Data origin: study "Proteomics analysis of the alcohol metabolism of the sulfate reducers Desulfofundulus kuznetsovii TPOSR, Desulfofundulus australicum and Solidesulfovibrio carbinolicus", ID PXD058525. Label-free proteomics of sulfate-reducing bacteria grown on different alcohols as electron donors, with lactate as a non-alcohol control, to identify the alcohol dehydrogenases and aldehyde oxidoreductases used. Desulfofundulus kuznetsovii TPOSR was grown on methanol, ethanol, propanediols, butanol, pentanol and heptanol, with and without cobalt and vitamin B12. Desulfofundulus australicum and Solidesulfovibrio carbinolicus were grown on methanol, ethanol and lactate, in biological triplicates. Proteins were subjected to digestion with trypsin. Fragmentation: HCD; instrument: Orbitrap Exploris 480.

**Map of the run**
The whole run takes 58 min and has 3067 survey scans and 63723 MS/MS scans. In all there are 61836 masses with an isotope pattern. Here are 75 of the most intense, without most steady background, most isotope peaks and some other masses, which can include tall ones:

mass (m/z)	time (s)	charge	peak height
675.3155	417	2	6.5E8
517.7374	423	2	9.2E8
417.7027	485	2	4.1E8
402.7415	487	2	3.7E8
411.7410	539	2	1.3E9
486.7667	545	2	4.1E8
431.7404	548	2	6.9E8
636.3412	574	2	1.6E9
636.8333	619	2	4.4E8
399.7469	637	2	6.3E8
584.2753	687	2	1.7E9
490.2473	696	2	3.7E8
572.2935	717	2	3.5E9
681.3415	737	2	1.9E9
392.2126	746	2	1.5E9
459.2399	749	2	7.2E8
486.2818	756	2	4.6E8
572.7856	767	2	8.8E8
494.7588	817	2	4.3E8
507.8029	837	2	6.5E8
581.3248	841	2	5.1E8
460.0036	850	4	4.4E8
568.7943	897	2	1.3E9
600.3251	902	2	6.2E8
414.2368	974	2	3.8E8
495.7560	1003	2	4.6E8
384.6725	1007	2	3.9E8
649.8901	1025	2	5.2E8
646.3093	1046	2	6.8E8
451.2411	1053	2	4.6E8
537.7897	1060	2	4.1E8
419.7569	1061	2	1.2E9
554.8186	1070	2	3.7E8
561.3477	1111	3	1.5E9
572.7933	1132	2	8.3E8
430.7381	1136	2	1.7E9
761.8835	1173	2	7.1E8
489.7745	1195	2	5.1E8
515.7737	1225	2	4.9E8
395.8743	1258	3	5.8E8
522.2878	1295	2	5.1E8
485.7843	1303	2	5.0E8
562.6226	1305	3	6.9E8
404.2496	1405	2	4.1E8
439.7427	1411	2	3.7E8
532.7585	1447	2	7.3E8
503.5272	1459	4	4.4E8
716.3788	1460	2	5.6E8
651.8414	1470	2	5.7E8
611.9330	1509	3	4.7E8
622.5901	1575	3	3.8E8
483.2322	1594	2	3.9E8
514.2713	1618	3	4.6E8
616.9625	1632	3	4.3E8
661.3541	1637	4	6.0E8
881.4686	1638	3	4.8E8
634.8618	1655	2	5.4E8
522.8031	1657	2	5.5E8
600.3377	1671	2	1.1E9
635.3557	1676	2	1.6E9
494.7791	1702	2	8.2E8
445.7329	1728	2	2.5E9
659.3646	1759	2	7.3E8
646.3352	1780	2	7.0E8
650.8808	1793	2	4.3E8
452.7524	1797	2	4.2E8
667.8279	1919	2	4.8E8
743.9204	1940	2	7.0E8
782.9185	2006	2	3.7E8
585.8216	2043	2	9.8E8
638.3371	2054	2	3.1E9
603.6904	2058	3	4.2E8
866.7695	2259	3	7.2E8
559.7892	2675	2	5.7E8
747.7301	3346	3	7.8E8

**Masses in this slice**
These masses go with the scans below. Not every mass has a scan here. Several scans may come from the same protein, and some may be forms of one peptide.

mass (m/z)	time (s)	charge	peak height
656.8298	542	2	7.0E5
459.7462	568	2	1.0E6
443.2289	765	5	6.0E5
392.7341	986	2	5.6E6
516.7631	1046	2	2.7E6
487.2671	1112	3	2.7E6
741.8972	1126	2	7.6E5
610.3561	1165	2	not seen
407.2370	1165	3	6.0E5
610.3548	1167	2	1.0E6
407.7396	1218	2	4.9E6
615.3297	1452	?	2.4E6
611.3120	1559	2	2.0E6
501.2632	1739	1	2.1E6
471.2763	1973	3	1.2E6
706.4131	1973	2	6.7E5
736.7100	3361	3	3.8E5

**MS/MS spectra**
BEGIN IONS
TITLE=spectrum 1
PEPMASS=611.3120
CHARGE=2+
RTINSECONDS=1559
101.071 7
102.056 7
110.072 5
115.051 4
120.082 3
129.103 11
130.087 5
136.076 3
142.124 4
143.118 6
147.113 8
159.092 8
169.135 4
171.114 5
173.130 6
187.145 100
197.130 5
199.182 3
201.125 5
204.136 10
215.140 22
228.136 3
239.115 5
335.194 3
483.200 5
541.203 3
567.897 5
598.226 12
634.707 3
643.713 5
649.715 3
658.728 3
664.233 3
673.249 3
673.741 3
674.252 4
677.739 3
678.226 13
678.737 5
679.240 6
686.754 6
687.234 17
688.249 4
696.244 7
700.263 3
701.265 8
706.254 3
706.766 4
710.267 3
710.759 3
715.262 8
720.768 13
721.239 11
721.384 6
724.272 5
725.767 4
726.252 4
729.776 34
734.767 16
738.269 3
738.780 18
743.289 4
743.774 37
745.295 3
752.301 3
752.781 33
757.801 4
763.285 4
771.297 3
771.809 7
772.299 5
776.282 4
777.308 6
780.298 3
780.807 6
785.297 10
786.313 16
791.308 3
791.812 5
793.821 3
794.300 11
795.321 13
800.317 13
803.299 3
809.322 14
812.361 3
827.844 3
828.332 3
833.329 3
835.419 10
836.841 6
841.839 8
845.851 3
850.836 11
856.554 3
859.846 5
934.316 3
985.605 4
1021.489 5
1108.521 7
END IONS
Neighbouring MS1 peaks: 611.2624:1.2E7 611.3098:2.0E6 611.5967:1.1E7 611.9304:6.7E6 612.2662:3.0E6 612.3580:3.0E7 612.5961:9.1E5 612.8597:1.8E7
Candidates:
1) ISWNGTDISTK (prob. 90%)
Source protein: ABC transporter ATP-binding protein (C3Y92_17480, A0A4P6HNV0, Solidesulfovibrio carbinolicus)
Marked peaks: 129.103 (y1-H2O); 130.087 (y1-NH3); 147.113 (y1); 159.092 (W immonium); 173.130 (a2); 201.125 (b2); 335.194 (y3); 835.419 (y8)

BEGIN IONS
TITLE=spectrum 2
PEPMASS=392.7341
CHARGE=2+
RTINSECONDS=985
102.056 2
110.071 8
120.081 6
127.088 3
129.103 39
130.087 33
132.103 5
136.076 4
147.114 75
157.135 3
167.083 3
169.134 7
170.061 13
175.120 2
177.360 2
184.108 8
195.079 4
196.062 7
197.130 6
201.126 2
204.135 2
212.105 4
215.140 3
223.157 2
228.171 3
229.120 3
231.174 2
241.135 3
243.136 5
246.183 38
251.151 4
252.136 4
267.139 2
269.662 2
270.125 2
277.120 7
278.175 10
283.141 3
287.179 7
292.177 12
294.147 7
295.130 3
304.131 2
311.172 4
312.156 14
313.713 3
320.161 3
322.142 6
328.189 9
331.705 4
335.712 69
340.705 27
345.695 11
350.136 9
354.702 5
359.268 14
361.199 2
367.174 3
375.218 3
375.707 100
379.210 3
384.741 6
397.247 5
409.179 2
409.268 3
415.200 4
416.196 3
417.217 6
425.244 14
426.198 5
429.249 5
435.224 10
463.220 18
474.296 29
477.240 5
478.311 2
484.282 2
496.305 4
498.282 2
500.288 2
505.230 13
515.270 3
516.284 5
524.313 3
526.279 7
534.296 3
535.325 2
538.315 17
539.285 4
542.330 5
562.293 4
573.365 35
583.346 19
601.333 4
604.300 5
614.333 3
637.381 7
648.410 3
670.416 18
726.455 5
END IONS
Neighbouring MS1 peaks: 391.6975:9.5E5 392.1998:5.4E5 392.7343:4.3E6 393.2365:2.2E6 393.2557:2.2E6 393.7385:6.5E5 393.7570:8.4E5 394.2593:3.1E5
Candidates:
1) NPVDIVK (prob. 99%)
Source protein: ABC transporter ATP-binding protein (C3Y92_17480, A0A4P6HNV0, Solidesulfovibrio carbinolicus)
Marked peaks: 129.103 (y1-H2O); 130.087 (y1-NH3); 147.114 (y1); 184.108 (a2); 195.079 (b2-NH3); 212.105 (b2); 228.171 (y2-H2O); 246.183 (y2); 294.147 (b3-NH3); 311.172 (b3); 312.156 (PVD internal); 328.189 (VDI internal); 335.712 (y6²⁺); 359.268 (y3); 409.179 (b4-NH3); 425.244 (PVDI internal); 426.198 (b4); 474.296 (y4); 524.313 (PVDIV internal); 539.285 (b5); 573.365 (y5); 670.416 (y6)

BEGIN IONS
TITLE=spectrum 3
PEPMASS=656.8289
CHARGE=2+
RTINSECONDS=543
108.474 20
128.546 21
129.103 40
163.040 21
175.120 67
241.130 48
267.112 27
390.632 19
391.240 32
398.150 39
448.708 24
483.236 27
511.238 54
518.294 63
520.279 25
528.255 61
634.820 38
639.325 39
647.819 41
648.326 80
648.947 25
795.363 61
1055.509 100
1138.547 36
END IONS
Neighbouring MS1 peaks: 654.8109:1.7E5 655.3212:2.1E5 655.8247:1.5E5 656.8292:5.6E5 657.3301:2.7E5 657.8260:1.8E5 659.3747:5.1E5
Candidates:
1) TRPMGHDTIER (prob. 80%)
Source protein: Ribosomal RNA small subunit methyltransferase A (rsmA, A0A4V0YQU4, Solidesulfovibrio carbinolicus), if the peptide is right
Marked peaks: 175.120 (y1); 241.130 (b2-NH3); 448.708 (b8²⁺); 518.294 (y4); 528.255 (y9²⁺); 647.819 (p-H2O²⁺); 648.326 (p-NH3²⁺); 795.363 (b7); 1055.509 (y9); 1138.547 (b10)

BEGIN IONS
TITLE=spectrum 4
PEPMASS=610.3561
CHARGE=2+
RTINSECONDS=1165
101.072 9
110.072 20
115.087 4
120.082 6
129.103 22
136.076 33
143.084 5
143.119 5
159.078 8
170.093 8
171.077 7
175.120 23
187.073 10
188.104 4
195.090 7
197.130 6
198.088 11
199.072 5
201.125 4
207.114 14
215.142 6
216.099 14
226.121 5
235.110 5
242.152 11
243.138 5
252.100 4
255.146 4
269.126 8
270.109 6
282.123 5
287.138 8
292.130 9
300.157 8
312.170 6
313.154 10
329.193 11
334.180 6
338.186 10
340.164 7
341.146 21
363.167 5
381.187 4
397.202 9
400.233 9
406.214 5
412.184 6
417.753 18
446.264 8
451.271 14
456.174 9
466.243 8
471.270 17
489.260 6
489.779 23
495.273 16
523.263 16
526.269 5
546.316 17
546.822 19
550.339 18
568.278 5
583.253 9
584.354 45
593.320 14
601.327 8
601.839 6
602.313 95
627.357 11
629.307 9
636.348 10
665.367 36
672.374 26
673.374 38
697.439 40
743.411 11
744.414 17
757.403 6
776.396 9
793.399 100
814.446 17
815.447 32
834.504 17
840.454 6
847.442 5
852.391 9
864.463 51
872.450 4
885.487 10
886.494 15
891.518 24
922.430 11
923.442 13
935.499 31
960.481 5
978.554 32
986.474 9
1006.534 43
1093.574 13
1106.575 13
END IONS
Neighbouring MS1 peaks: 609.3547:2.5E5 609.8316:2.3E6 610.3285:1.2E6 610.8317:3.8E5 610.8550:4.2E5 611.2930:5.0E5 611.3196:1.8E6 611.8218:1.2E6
Candidates:
1) GALSGHILAAGPR (prob. 99%)
Source protein: Ribosomal RNA small subunit methyltransferase A (rsmA, A0A4V0YQU4, Solidesulfovibrio carbinolicus)
Marked peaks: 101.072 (a2); 110.072 (H immonium); 175.120 (y1); 226.121 (AGP internal); 242.152 (b3); 255.146 (y2-NH3); 282.123 (SGH internal); 312.170 (y3-NH3); 329.193 (y3); 400.233 (y4); 417.753 (y8²⁺); 446.264 (b10²⁺); 471.270 (y5); 489.779 (y10²⁺); 495.273 (a6); 523.263 (b6); 546.316 (y11²⁺); 546.822 (y11²⁺ M+1); 584.354 (y6); 601.839 (p-NH3²⁺); 636.348 (b7); 697.439 (y7); 834.504 (y8); 891.518 (b10); 978.554 (y10)
Probable co-eluting peptide: QSAAAQDVLYR [z=2] - 216.099 (b2); 287.138 (b3); 338.186 (y2); 451.271 (y3); 550.339 (y4); 665.367 (y5); 864.463 (y7); 935.499 (y8); 1006.534 (y9); 1093.574 (y10)

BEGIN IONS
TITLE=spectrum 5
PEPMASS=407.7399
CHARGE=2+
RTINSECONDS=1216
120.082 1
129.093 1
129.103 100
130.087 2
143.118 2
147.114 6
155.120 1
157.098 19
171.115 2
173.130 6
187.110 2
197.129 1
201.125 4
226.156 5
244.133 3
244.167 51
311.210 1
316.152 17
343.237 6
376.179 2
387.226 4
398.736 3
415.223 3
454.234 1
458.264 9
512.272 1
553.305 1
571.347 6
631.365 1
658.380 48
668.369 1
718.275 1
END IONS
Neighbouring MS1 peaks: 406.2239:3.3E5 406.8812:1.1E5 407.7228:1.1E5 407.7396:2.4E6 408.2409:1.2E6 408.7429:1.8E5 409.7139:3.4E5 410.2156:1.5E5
Candidates:
1) GVSLDVPK (prob. 99%)
Source protein: ABC transporter ATP-binding protein (C3Y92_17480, A0A4P6HNV0, Solidesulfovibrio carbinolicus)
Marked peaks: 129.103 (a2); 130.087 (y1-NH3); 147.114 (y1); 157.098 (b2); 173.130 (SL-CO internal); 187.110 (VS internal); 197.129 (VP internal); 201.125 (SL internal); 226.156 (y2-H2O); 244.133 (b3); 244.167 (y2); 316.152 (SLD internal); 343.237 (y3); 398.736 (p-H2O²⁺); 415.223 (VSLD internal); 454.234 (b5-H2O); 458.264 (y4); 553.305 (b6-H2O); 571.347 (y5); 658.380 (y6); 668.369 (b7)

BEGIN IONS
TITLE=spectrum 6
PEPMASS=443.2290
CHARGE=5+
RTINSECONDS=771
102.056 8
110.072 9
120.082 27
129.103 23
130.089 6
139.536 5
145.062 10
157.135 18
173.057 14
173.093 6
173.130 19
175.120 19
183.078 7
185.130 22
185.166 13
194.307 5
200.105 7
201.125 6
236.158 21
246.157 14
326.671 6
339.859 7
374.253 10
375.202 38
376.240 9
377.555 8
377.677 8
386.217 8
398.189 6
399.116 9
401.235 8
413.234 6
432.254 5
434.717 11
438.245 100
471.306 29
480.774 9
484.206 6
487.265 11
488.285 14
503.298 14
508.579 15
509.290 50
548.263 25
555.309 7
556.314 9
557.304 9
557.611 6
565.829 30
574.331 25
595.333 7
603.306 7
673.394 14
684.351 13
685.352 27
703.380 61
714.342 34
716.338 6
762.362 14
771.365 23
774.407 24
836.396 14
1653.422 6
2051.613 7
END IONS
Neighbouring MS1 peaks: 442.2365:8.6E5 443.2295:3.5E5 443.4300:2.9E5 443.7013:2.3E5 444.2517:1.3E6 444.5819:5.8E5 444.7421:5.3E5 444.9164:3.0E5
Candidates:
1) TRPMGHDTIERGDGFAPAKR (prob. 90%)
Source protein: Ribosomal RNA small subunit methyltransferase A (rsmA, A0A4V0YQU4, Solidesulfovibrio carbinolicus)
Marked peaks: 102.056 (E immonium); 110.072 (H immonium); 120.082 (F immonium); 175.120 (y1); 236.158 (y4²⁺); 374.253 (y3); 398.189 (b7²⁺); 471.306 (y4); 508.579 (b14³⁺); 557.611 (b15³⁺); 762.362 (b14²⁺)

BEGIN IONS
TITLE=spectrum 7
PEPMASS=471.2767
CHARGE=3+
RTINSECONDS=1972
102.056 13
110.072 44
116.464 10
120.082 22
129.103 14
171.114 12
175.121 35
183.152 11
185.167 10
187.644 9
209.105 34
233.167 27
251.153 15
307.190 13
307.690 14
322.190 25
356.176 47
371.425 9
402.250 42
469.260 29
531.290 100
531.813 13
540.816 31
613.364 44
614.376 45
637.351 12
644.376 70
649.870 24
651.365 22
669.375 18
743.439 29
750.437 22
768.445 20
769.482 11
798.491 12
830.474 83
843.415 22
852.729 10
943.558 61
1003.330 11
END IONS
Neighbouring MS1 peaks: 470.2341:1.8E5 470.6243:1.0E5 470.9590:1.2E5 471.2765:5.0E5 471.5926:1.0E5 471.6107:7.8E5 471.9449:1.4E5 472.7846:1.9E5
Candidates:
1) IFAHLSVLENLR (prob. 99%)
Source protein: ABC transporter ATP-binding protein (C3Y92_17480, A0A4P6HNV0, Solidesulfovibrio carbinolicus)
Marked peaks: 102.056 (E immonium); 110.072 (H immonium); 120.082 (F immonium); 175.121 (y1); 209.105 (AH internal); 233.167 (a2); 251.153 (HL internal); 322.190 (AHL internal); 356.176 (FAH internal); 402.250 (y3); 469.260 (b4); 531.290 (y4); 531.813 (y9-H2O²⁺); 540.816 (y9²⁺); 644.376 (y5); 649.870 (y11²⁺); 651.365 (b6-H2O); 669.375 (b6); 743.439 (y6); 750.437 (b7-H2O); 768.445 (b7); 830.474 (y7); 943.558 (y8)

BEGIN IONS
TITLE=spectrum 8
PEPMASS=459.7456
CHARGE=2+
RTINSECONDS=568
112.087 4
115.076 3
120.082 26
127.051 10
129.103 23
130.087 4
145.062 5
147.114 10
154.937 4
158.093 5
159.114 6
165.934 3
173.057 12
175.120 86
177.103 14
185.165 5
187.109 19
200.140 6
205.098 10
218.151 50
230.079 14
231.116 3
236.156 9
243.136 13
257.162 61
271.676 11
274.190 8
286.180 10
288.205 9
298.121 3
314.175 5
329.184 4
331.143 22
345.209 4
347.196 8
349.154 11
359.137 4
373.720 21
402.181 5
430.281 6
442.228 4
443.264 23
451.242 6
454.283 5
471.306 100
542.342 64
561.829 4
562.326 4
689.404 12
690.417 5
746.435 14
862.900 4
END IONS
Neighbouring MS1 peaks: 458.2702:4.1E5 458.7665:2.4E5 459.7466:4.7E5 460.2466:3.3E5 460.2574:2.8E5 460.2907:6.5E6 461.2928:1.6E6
Against scan 6, the neutral mass is about 1293.63 Da lighter. The peaks in common include that scan's y1, y4 and y4²⁺.
Candidates:
1) GDGFAPAKR (prob. 99%)
Source protein: Ribosomal RNA small subunit methyltransferase A (rsmA, A0A4V0YQU4, Solidesulfovibrio carbinolicus)
Marked peaks: 112.087 (R-NH3 immonium); 120.082 (F immonium); 145.062 (a2); 158.093 (y1-NH3); 173.057 (b2); 175.120 (y1); 177.103 (GF-CO internal); 200.140 (AK internal); 205.098 (GF internal); 230.079 (b3); 236.156 (y4²⁺); 271.676 (y5²⁺); 345.209 (y6²⁺); 359.137 (b4-H2O); 373.720 (y7²⁺); 454.283 (y4-NH3); 471.306 (y4); 542.342 (y5); 689.404 (y6); 746.435 (y7)

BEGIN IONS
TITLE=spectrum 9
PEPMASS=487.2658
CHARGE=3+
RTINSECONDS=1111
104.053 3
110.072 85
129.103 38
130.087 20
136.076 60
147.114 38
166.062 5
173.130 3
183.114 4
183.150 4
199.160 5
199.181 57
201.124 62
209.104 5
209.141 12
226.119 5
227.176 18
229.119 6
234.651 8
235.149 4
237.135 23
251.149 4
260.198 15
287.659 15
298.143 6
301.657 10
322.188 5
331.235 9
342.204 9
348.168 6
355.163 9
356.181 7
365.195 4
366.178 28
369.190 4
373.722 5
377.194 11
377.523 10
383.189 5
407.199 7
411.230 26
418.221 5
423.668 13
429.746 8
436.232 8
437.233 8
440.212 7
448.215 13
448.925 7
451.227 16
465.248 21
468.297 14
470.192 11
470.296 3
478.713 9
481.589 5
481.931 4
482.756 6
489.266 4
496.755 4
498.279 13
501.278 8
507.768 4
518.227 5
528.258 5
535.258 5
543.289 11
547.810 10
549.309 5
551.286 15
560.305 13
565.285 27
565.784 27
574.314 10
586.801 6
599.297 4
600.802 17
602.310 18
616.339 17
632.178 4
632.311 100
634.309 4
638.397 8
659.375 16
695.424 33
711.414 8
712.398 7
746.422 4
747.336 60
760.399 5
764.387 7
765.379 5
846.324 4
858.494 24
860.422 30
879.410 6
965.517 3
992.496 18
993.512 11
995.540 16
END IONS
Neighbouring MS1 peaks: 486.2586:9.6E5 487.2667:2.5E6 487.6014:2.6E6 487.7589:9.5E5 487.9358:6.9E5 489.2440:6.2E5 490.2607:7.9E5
Candidates:
1) DLHVHYGGIHALK (prob. 99%)
Source protein: ABC transporter ATP-binding protein (C3Y92_17480, A0A4P6HNV0, Solidesulfovibrio carbinolicus)
Marked peaks: 110.072 (H immonium); 129.103 (y1-H2O); 130.087 (y1-NH3); 136.076 (Y immonium); 147.114 (y1); 201.124 (a2); 209.104 (HA internal); 209.141 (HV-CO internal); 229.119 (b2); 234.651 (y4²⁺); 237.135 (HV internal); 260.198 (y2); 301.657 (b5²⁺); 322.188 (IHA internal); 331.235 (y3); 348.168 (b3-H2O); 365.195 (GGIH internal); 366.178 (b3); 383.189 (b6²⁺); 411.230 (y11³⁺); 429.746 (y8²⁺); 440.212 (b8²⁺); 448.925 (y12³⁺); 465.248 (b4); 468.297 (y4); 481.589 (p-NH3³⁺); 496.755 (b9²⁺); 498.279 (y9²⁺); 547.810 (y10²⁺); 565.285 (b10²⁺); 565.784 (b10²⁺ M+1); 574.314 (a5); 600.802 (b11²⁺); 602.310 (b5); 616.339 (y11²⁺); 638.397 (y6); 695.424 (y7); 765.379 (b6); 858.494 (y8); 879.410 (b8); 992.496 (b9); 995.540 (y9)

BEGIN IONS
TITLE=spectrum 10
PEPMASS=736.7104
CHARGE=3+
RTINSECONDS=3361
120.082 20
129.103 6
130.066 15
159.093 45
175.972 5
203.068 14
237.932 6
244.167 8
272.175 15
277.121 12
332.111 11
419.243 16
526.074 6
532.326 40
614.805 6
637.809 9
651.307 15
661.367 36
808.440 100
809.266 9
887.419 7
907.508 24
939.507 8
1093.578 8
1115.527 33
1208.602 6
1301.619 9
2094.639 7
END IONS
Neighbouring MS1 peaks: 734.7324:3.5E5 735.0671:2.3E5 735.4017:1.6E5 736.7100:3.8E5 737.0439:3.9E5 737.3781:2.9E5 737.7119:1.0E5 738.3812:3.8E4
Candidates:
1) SDEAGIAKDIDWVFELFPR (prob. 99%)
Source protein: ABC transporter ATP-binding protein (C3Y92_17480, A0A4P6HNV0, Solidesulfovibrio carbinolicus)
Marked peaks: 120.082 (F immonium); 159.093 (W immonium); 203.068 (b2); 272.175 (y2); 277.121 (FE internal); 332.111 (b3); 419.243 (y3); 532.326 (y4); 651.307 (b12²⁺); 661.367 (y5); 808.440 (y6); 887.419 (b9); 907.508 (y7); 1093.578 (y8); 1115.527 (b11); 1208.602 (y9); 1301.619 (b12)

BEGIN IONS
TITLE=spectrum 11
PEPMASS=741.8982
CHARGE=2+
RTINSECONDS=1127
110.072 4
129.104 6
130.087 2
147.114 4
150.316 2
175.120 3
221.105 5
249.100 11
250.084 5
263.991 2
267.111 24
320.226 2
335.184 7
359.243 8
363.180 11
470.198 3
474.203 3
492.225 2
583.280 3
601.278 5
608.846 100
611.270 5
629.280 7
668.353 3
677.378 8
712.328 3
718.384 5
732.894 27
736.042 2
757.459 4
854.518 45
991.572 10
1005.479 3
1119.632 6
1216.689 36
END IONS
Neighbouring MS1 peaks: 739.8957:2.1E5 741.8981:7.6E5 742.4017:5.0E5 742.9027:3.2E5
Candidates:
1) EHPGAHPALVDALR (prob. 99%)
Source protein: Ribosomal RNA small subunit methyltransferase A (rsmA, A0A4V0YQU4, Solidesulfovibrio carbinolicus)
Marked peaks: 110.072 (H immonium); 175.120 (y1); 249.100 (b2-H2O); 267.111 (b2); 359.243 (y3); 363.180 (HPGA internal); 492.225 (b5); 608.846 (y12²⁺); 611.270 (b6-H2O); 629.280 (b6); 677.378 (y13²⁺); 732.894 (p-H2O²⁺); 757.459 (y7); 854.518 (y8); 991.572 (y9); 1119.632 (y11); 1216.689 (y12)

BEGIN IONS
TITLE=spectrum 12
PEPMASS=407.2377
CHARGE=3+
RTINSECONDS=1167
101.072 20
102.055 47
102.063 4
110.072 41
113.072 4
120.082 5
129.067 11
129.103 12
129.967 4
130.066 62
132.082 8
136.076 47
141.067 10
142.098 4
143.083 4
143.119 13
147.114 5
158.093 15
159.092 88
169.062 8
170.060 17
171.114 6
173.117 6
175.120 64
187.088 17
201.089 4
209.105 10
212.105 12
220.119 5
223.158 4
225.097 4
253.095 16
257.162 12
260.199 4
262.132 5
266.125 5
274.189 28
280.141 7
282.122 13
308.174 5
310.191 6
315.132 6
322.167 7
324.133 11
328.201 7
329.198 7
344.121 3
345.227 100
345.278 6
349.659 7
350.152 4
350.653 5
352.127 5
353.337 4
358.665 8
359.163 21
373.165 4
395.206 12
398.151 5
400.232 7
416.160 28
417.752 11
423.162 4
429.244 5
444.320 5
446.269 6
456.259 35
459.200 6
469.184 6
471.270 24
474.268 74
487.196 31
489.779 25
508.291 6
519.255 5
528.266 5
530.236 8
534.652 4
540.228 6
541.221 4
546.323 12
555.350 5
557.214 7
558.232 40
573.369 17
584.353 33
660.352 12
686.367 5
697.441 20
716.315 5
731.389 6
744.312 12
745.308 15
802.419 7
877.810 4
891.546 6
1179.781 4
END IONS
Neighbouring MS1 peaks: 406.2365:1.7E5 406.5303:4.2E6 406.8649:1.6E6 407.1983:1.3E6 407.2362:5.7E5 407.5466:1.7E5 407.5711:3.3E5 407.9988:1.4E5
The same neutral mass as scan 4, at another charge and at about the same time. Recurring here: scan 4's y3, y4, y5, y6, y7, y8²⁺, y10²⁺ and y11²⁺.
Candidates:
1) GALSGHILAAGPR (prob. 99%)
Source protein: Ribosomal RNA small subunit methyltransferase A (rsmA, A0A4V0YQU4, Solidesulfovibrio carbinolicus)
Marked peaks: 101.072 (a2); 110.072 (H immonium); 129.067 (b2); 158.093 (y1-NH3); 175.120 (y1); 262.132 (b6²⁺); 282.122 (SGH internal); 308.174 (GHI internal); 329.198 (y3); 395.206 (LSGH internal); 400.232 (y4); 417.752 (y8²⁺); 446.269 (y9²⁺); 471.270 (y5); 489.779 (y10²⁺); 546.323 (y11²⁺); 584.353 (y6); 697.441 (y7)
Probable co-eluting peptide: YDHAAWEAVR [z=3] - 274.189 (y2); 345.227 (y3); 416.160 (b3); 474.268 (y4); 487.196 (b4); 558.232 (b5); 660.352 (y5); 731.389 (y6); 744.312 (b6)

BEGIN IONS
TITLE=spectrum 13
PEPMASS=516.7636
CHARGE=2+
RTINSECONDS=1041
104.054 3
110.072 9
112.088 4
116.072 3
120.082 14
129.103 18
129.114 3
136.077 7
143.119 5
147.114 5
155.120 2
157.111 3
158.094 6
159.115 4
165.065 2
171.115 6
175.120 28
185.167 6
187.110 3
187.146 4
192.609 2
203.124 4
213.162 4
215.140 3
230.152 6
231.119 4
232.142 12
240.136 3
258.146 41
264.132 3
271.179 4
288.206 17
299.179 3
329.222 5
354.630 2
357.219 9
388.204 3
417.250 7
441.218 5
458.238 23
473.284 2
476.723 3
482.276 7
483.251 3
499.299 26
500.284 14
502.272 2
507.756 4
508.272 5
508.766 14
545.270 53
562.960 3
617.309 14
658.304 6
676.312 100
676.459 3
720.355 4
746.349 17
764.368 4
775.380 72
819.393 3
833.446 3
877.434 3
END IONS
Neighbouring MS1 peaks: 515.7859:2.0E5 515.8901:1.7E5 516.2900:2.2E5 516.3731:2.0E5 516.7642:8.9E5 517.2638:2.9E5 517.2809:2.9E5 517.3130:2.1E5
Candidates:
1) SGIVMSPEGR (prob. 99%)
Source protein: ABC transporter ATP-binding protein (C3Y92_17480, A0A4P6HNV0, Solidesulfovibrio carbinolicus)
Marked peaks: 104.054 (M immonium); 112.088 (R-NH3 immonium); 129.114 (R immonium); 143.119 (GI-CO internal); 158.094 (y1-NH3); 171.115 (GI internal); 175.120 (y1); 185.167 (IV-CO internal); 203.124 (VM-CO internal); 213.162 (IV internal); 230.152 (a3); 231.119 (VM internal); 232.142 (y2); 240.136 (b3-H2O); 258.146 (b3); 264.132 (y5-H2O²⁺); 329.222 (a4); 357.219 (b4); 458.238 (y4); 507.756 (p-H2O²⁺); 545.270 (y5); 658.304 (y6-H2O); 676.312 (y6); 775.380 (y7)

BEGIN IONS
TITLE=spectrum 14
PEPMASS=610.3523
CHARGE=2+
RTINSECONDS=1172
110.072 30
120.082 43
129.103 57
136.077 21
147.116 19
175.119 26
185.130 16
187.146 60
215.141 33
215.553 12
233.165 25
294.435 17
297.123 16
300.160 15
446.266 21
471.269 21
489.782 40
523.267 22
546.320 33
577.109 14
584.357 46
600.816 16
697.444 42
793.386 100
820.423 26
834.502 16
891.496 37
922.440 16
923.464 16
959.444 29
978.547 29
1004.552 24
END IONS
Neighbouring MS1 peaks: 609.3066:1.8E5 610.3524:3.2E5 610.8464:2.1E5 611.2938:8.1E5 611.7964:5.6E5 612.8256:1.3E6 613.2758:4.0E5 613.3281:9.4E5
The same neutral mass as scan 12, in a different charge state and at about the same time. The peaks in common include scan 12's y1, y5, y6, y7, y9²⁺, y10²⁺ and y11²⁺.
Candidates:
1) GALSGHILAAGPR (prob. 99%)
Source protein: Ribosomal RNA small subunit methyltransferase A (rsmA, A0A4V0YQU4, Solidesulfovibrio carbinolicus)
Marked peaks: 110.072 (H immonium); 175.119 (y1); 446.266 (y9²⁺); 471.269 (y5); 489.782 (y10²⁺); 523.267 (b6); 546.320 (y11²⁺); 584.357 (y6); 697.444 (y7); 834.502 (y8); 891.496 (b10); 978.547 (y10)

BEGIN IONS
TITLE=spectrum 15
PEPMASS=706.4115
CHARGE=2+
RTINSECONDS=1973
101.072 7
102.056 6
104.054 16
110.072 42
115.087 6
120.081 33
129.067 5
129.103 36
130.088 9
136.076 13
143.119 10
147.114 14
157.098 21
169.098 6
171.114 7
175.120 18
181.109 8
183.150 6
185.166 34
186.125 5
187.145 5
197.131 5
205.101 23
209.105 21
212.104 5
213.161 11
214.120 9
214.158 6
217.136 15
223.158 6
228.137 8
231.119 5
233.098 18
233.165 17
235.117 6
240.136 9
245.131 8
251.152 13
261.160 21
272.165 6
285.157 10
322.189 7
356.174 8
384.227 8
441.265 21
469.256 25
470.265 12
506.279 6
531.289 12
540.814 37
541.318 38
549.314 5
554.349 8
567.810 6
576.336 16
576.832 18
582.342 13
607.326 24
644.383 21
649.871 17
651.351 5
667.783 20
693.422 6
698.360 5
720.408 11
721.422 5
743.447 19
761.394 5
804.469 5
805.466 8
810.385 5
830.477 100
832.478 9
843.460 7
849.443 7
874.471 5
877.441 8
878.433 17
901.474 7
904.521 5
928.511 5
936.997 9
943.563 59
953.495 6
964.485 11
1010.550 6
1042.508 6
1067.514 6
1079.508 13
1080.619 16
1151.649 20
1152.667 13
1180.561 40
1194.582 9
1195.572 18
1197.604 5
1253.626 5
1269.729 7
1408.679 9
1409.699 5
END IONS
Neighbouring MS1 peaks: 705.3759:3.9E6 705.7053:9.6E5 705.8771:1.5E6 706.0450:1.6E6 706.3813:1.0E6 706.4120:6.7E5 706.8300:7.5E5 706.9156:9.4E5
Same neutral mass as scan 7, in a different charge state and at about the same time. Shared peaks include that scan's y1, y4, y5, y6, y7, y8, y9²⁺ and y11²⁺.
Candidates:
1) IFAHLSVLENLR (prob. 99%)
Source protein: ABC transporter ATP-binding protein (C3Y92_17480, A0A4P6HNV0, Solidesulfovibrio carbinolicus)
Marked peaks: 102.056 (E immonium); 110.072 (H immonium); 120.081 (F immonium); 175.120 (y1); 233.165 (a2); 261.160 (b2); 322.189 (AHL internal); 356.174 (FAH internal); 441.265 (b8²⁺); 469.256 (b4); 470.265 (LENL internal); 531.289 (y4); 540.814 (y9²⁺); 541.318 (y9²⁺ M+1); 554.349 (a5); 567.810 (y10-NH3²⁺); 576.336 (y10²⁺); 576.832 (y10²⁺ M+1); 582.342 (b5); 644.383 (y5); 649.871 (y11²⁺); 651.351 (b6-H2O); 743.447 (y6); 830.477 (y7); 943.563 (y8); 1010.550 (b9); 1080.619 (y9); 1151.649 (y10)
Probable co-eluting peptide: TMTDDEITSMLR [z=2] - 233.098 (b2); 506.279 (y4); 607.326 (y5); 720.408 (y6); 964.485 (y8); 1079.508 (y9); 1180.561 (y10)

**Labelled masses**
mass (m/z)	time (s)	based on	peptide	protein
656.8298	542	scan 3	TRPMGHDTIER (uncertain)	rsmA, if the peptide is right
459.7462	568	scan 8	GDGFAPAKR	rsmA
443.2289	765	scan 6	TRPMGHDTIERGDGFAPAKR	rsmA
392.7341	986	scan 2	NPVDIVK	ABC transporter ATP-binding protein (A0A4P6HNV0)
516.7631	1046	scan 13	SGIVMSPEGR	ABC transporter ATP-binding protein (A0A4P6HNV0)
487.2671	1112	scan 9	DLHVHYGGIHALK	ABC transporter ATP-binding protein (A0A4P6HNV0)
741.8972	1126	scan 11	EHPGAHPALVDALR	rsmA
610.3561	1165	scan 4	GALSGHILAAGPR	rsmA
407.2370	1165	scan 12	GALSGHILAAGPR	rsmA
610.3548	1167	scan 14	GALSGHILAAGPR	rsmA
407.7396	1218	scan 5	GVSLDVPK	ABC transporter ATP-binding protein (A0A4P6HNV0)
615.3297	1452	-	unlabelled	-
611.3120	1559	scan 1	ISWNGTDISTK	ABC transporter ATP-binding protein (A0A4P6HNV0)
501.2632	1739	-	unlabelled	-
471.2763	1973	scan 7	IFAHLSVLENLR	ABC transporter ATP-binding protein (A0A4P6HNV0)
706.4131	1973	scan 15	IFAHLSVLENLR	ABC transporter ATP-binding protein (A0A4P6HNV0)
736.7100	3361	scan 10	SDEAGIAKDIDWVFELFPR	ABC transporter ATP-binding protein (A0A4P6HNV0)

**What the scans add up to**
- Scans 1, 2, 5, 7, 9, 10, 13 and 15: 7 peptides of ABC transporter ATP-binding protein (C3Y92_17480, A0A4P6HNV0, Solidesulfovibrio carbinolicus). These scans cover residues 6-26, 58-85, 87-98 and 105-123 of its 234 residues.
- Scans 4, 6, 8, 11, 12 and 14: 4 peptides of Ribosomal RNA small subunit methyltransferase A (rsmA, A0A4V0YQU4, Solidesulfovibrio carbinolicus). These scans cover residues 2-21, 57-69 and 87-100 of its 276 residues. Scan 3 may belong here too.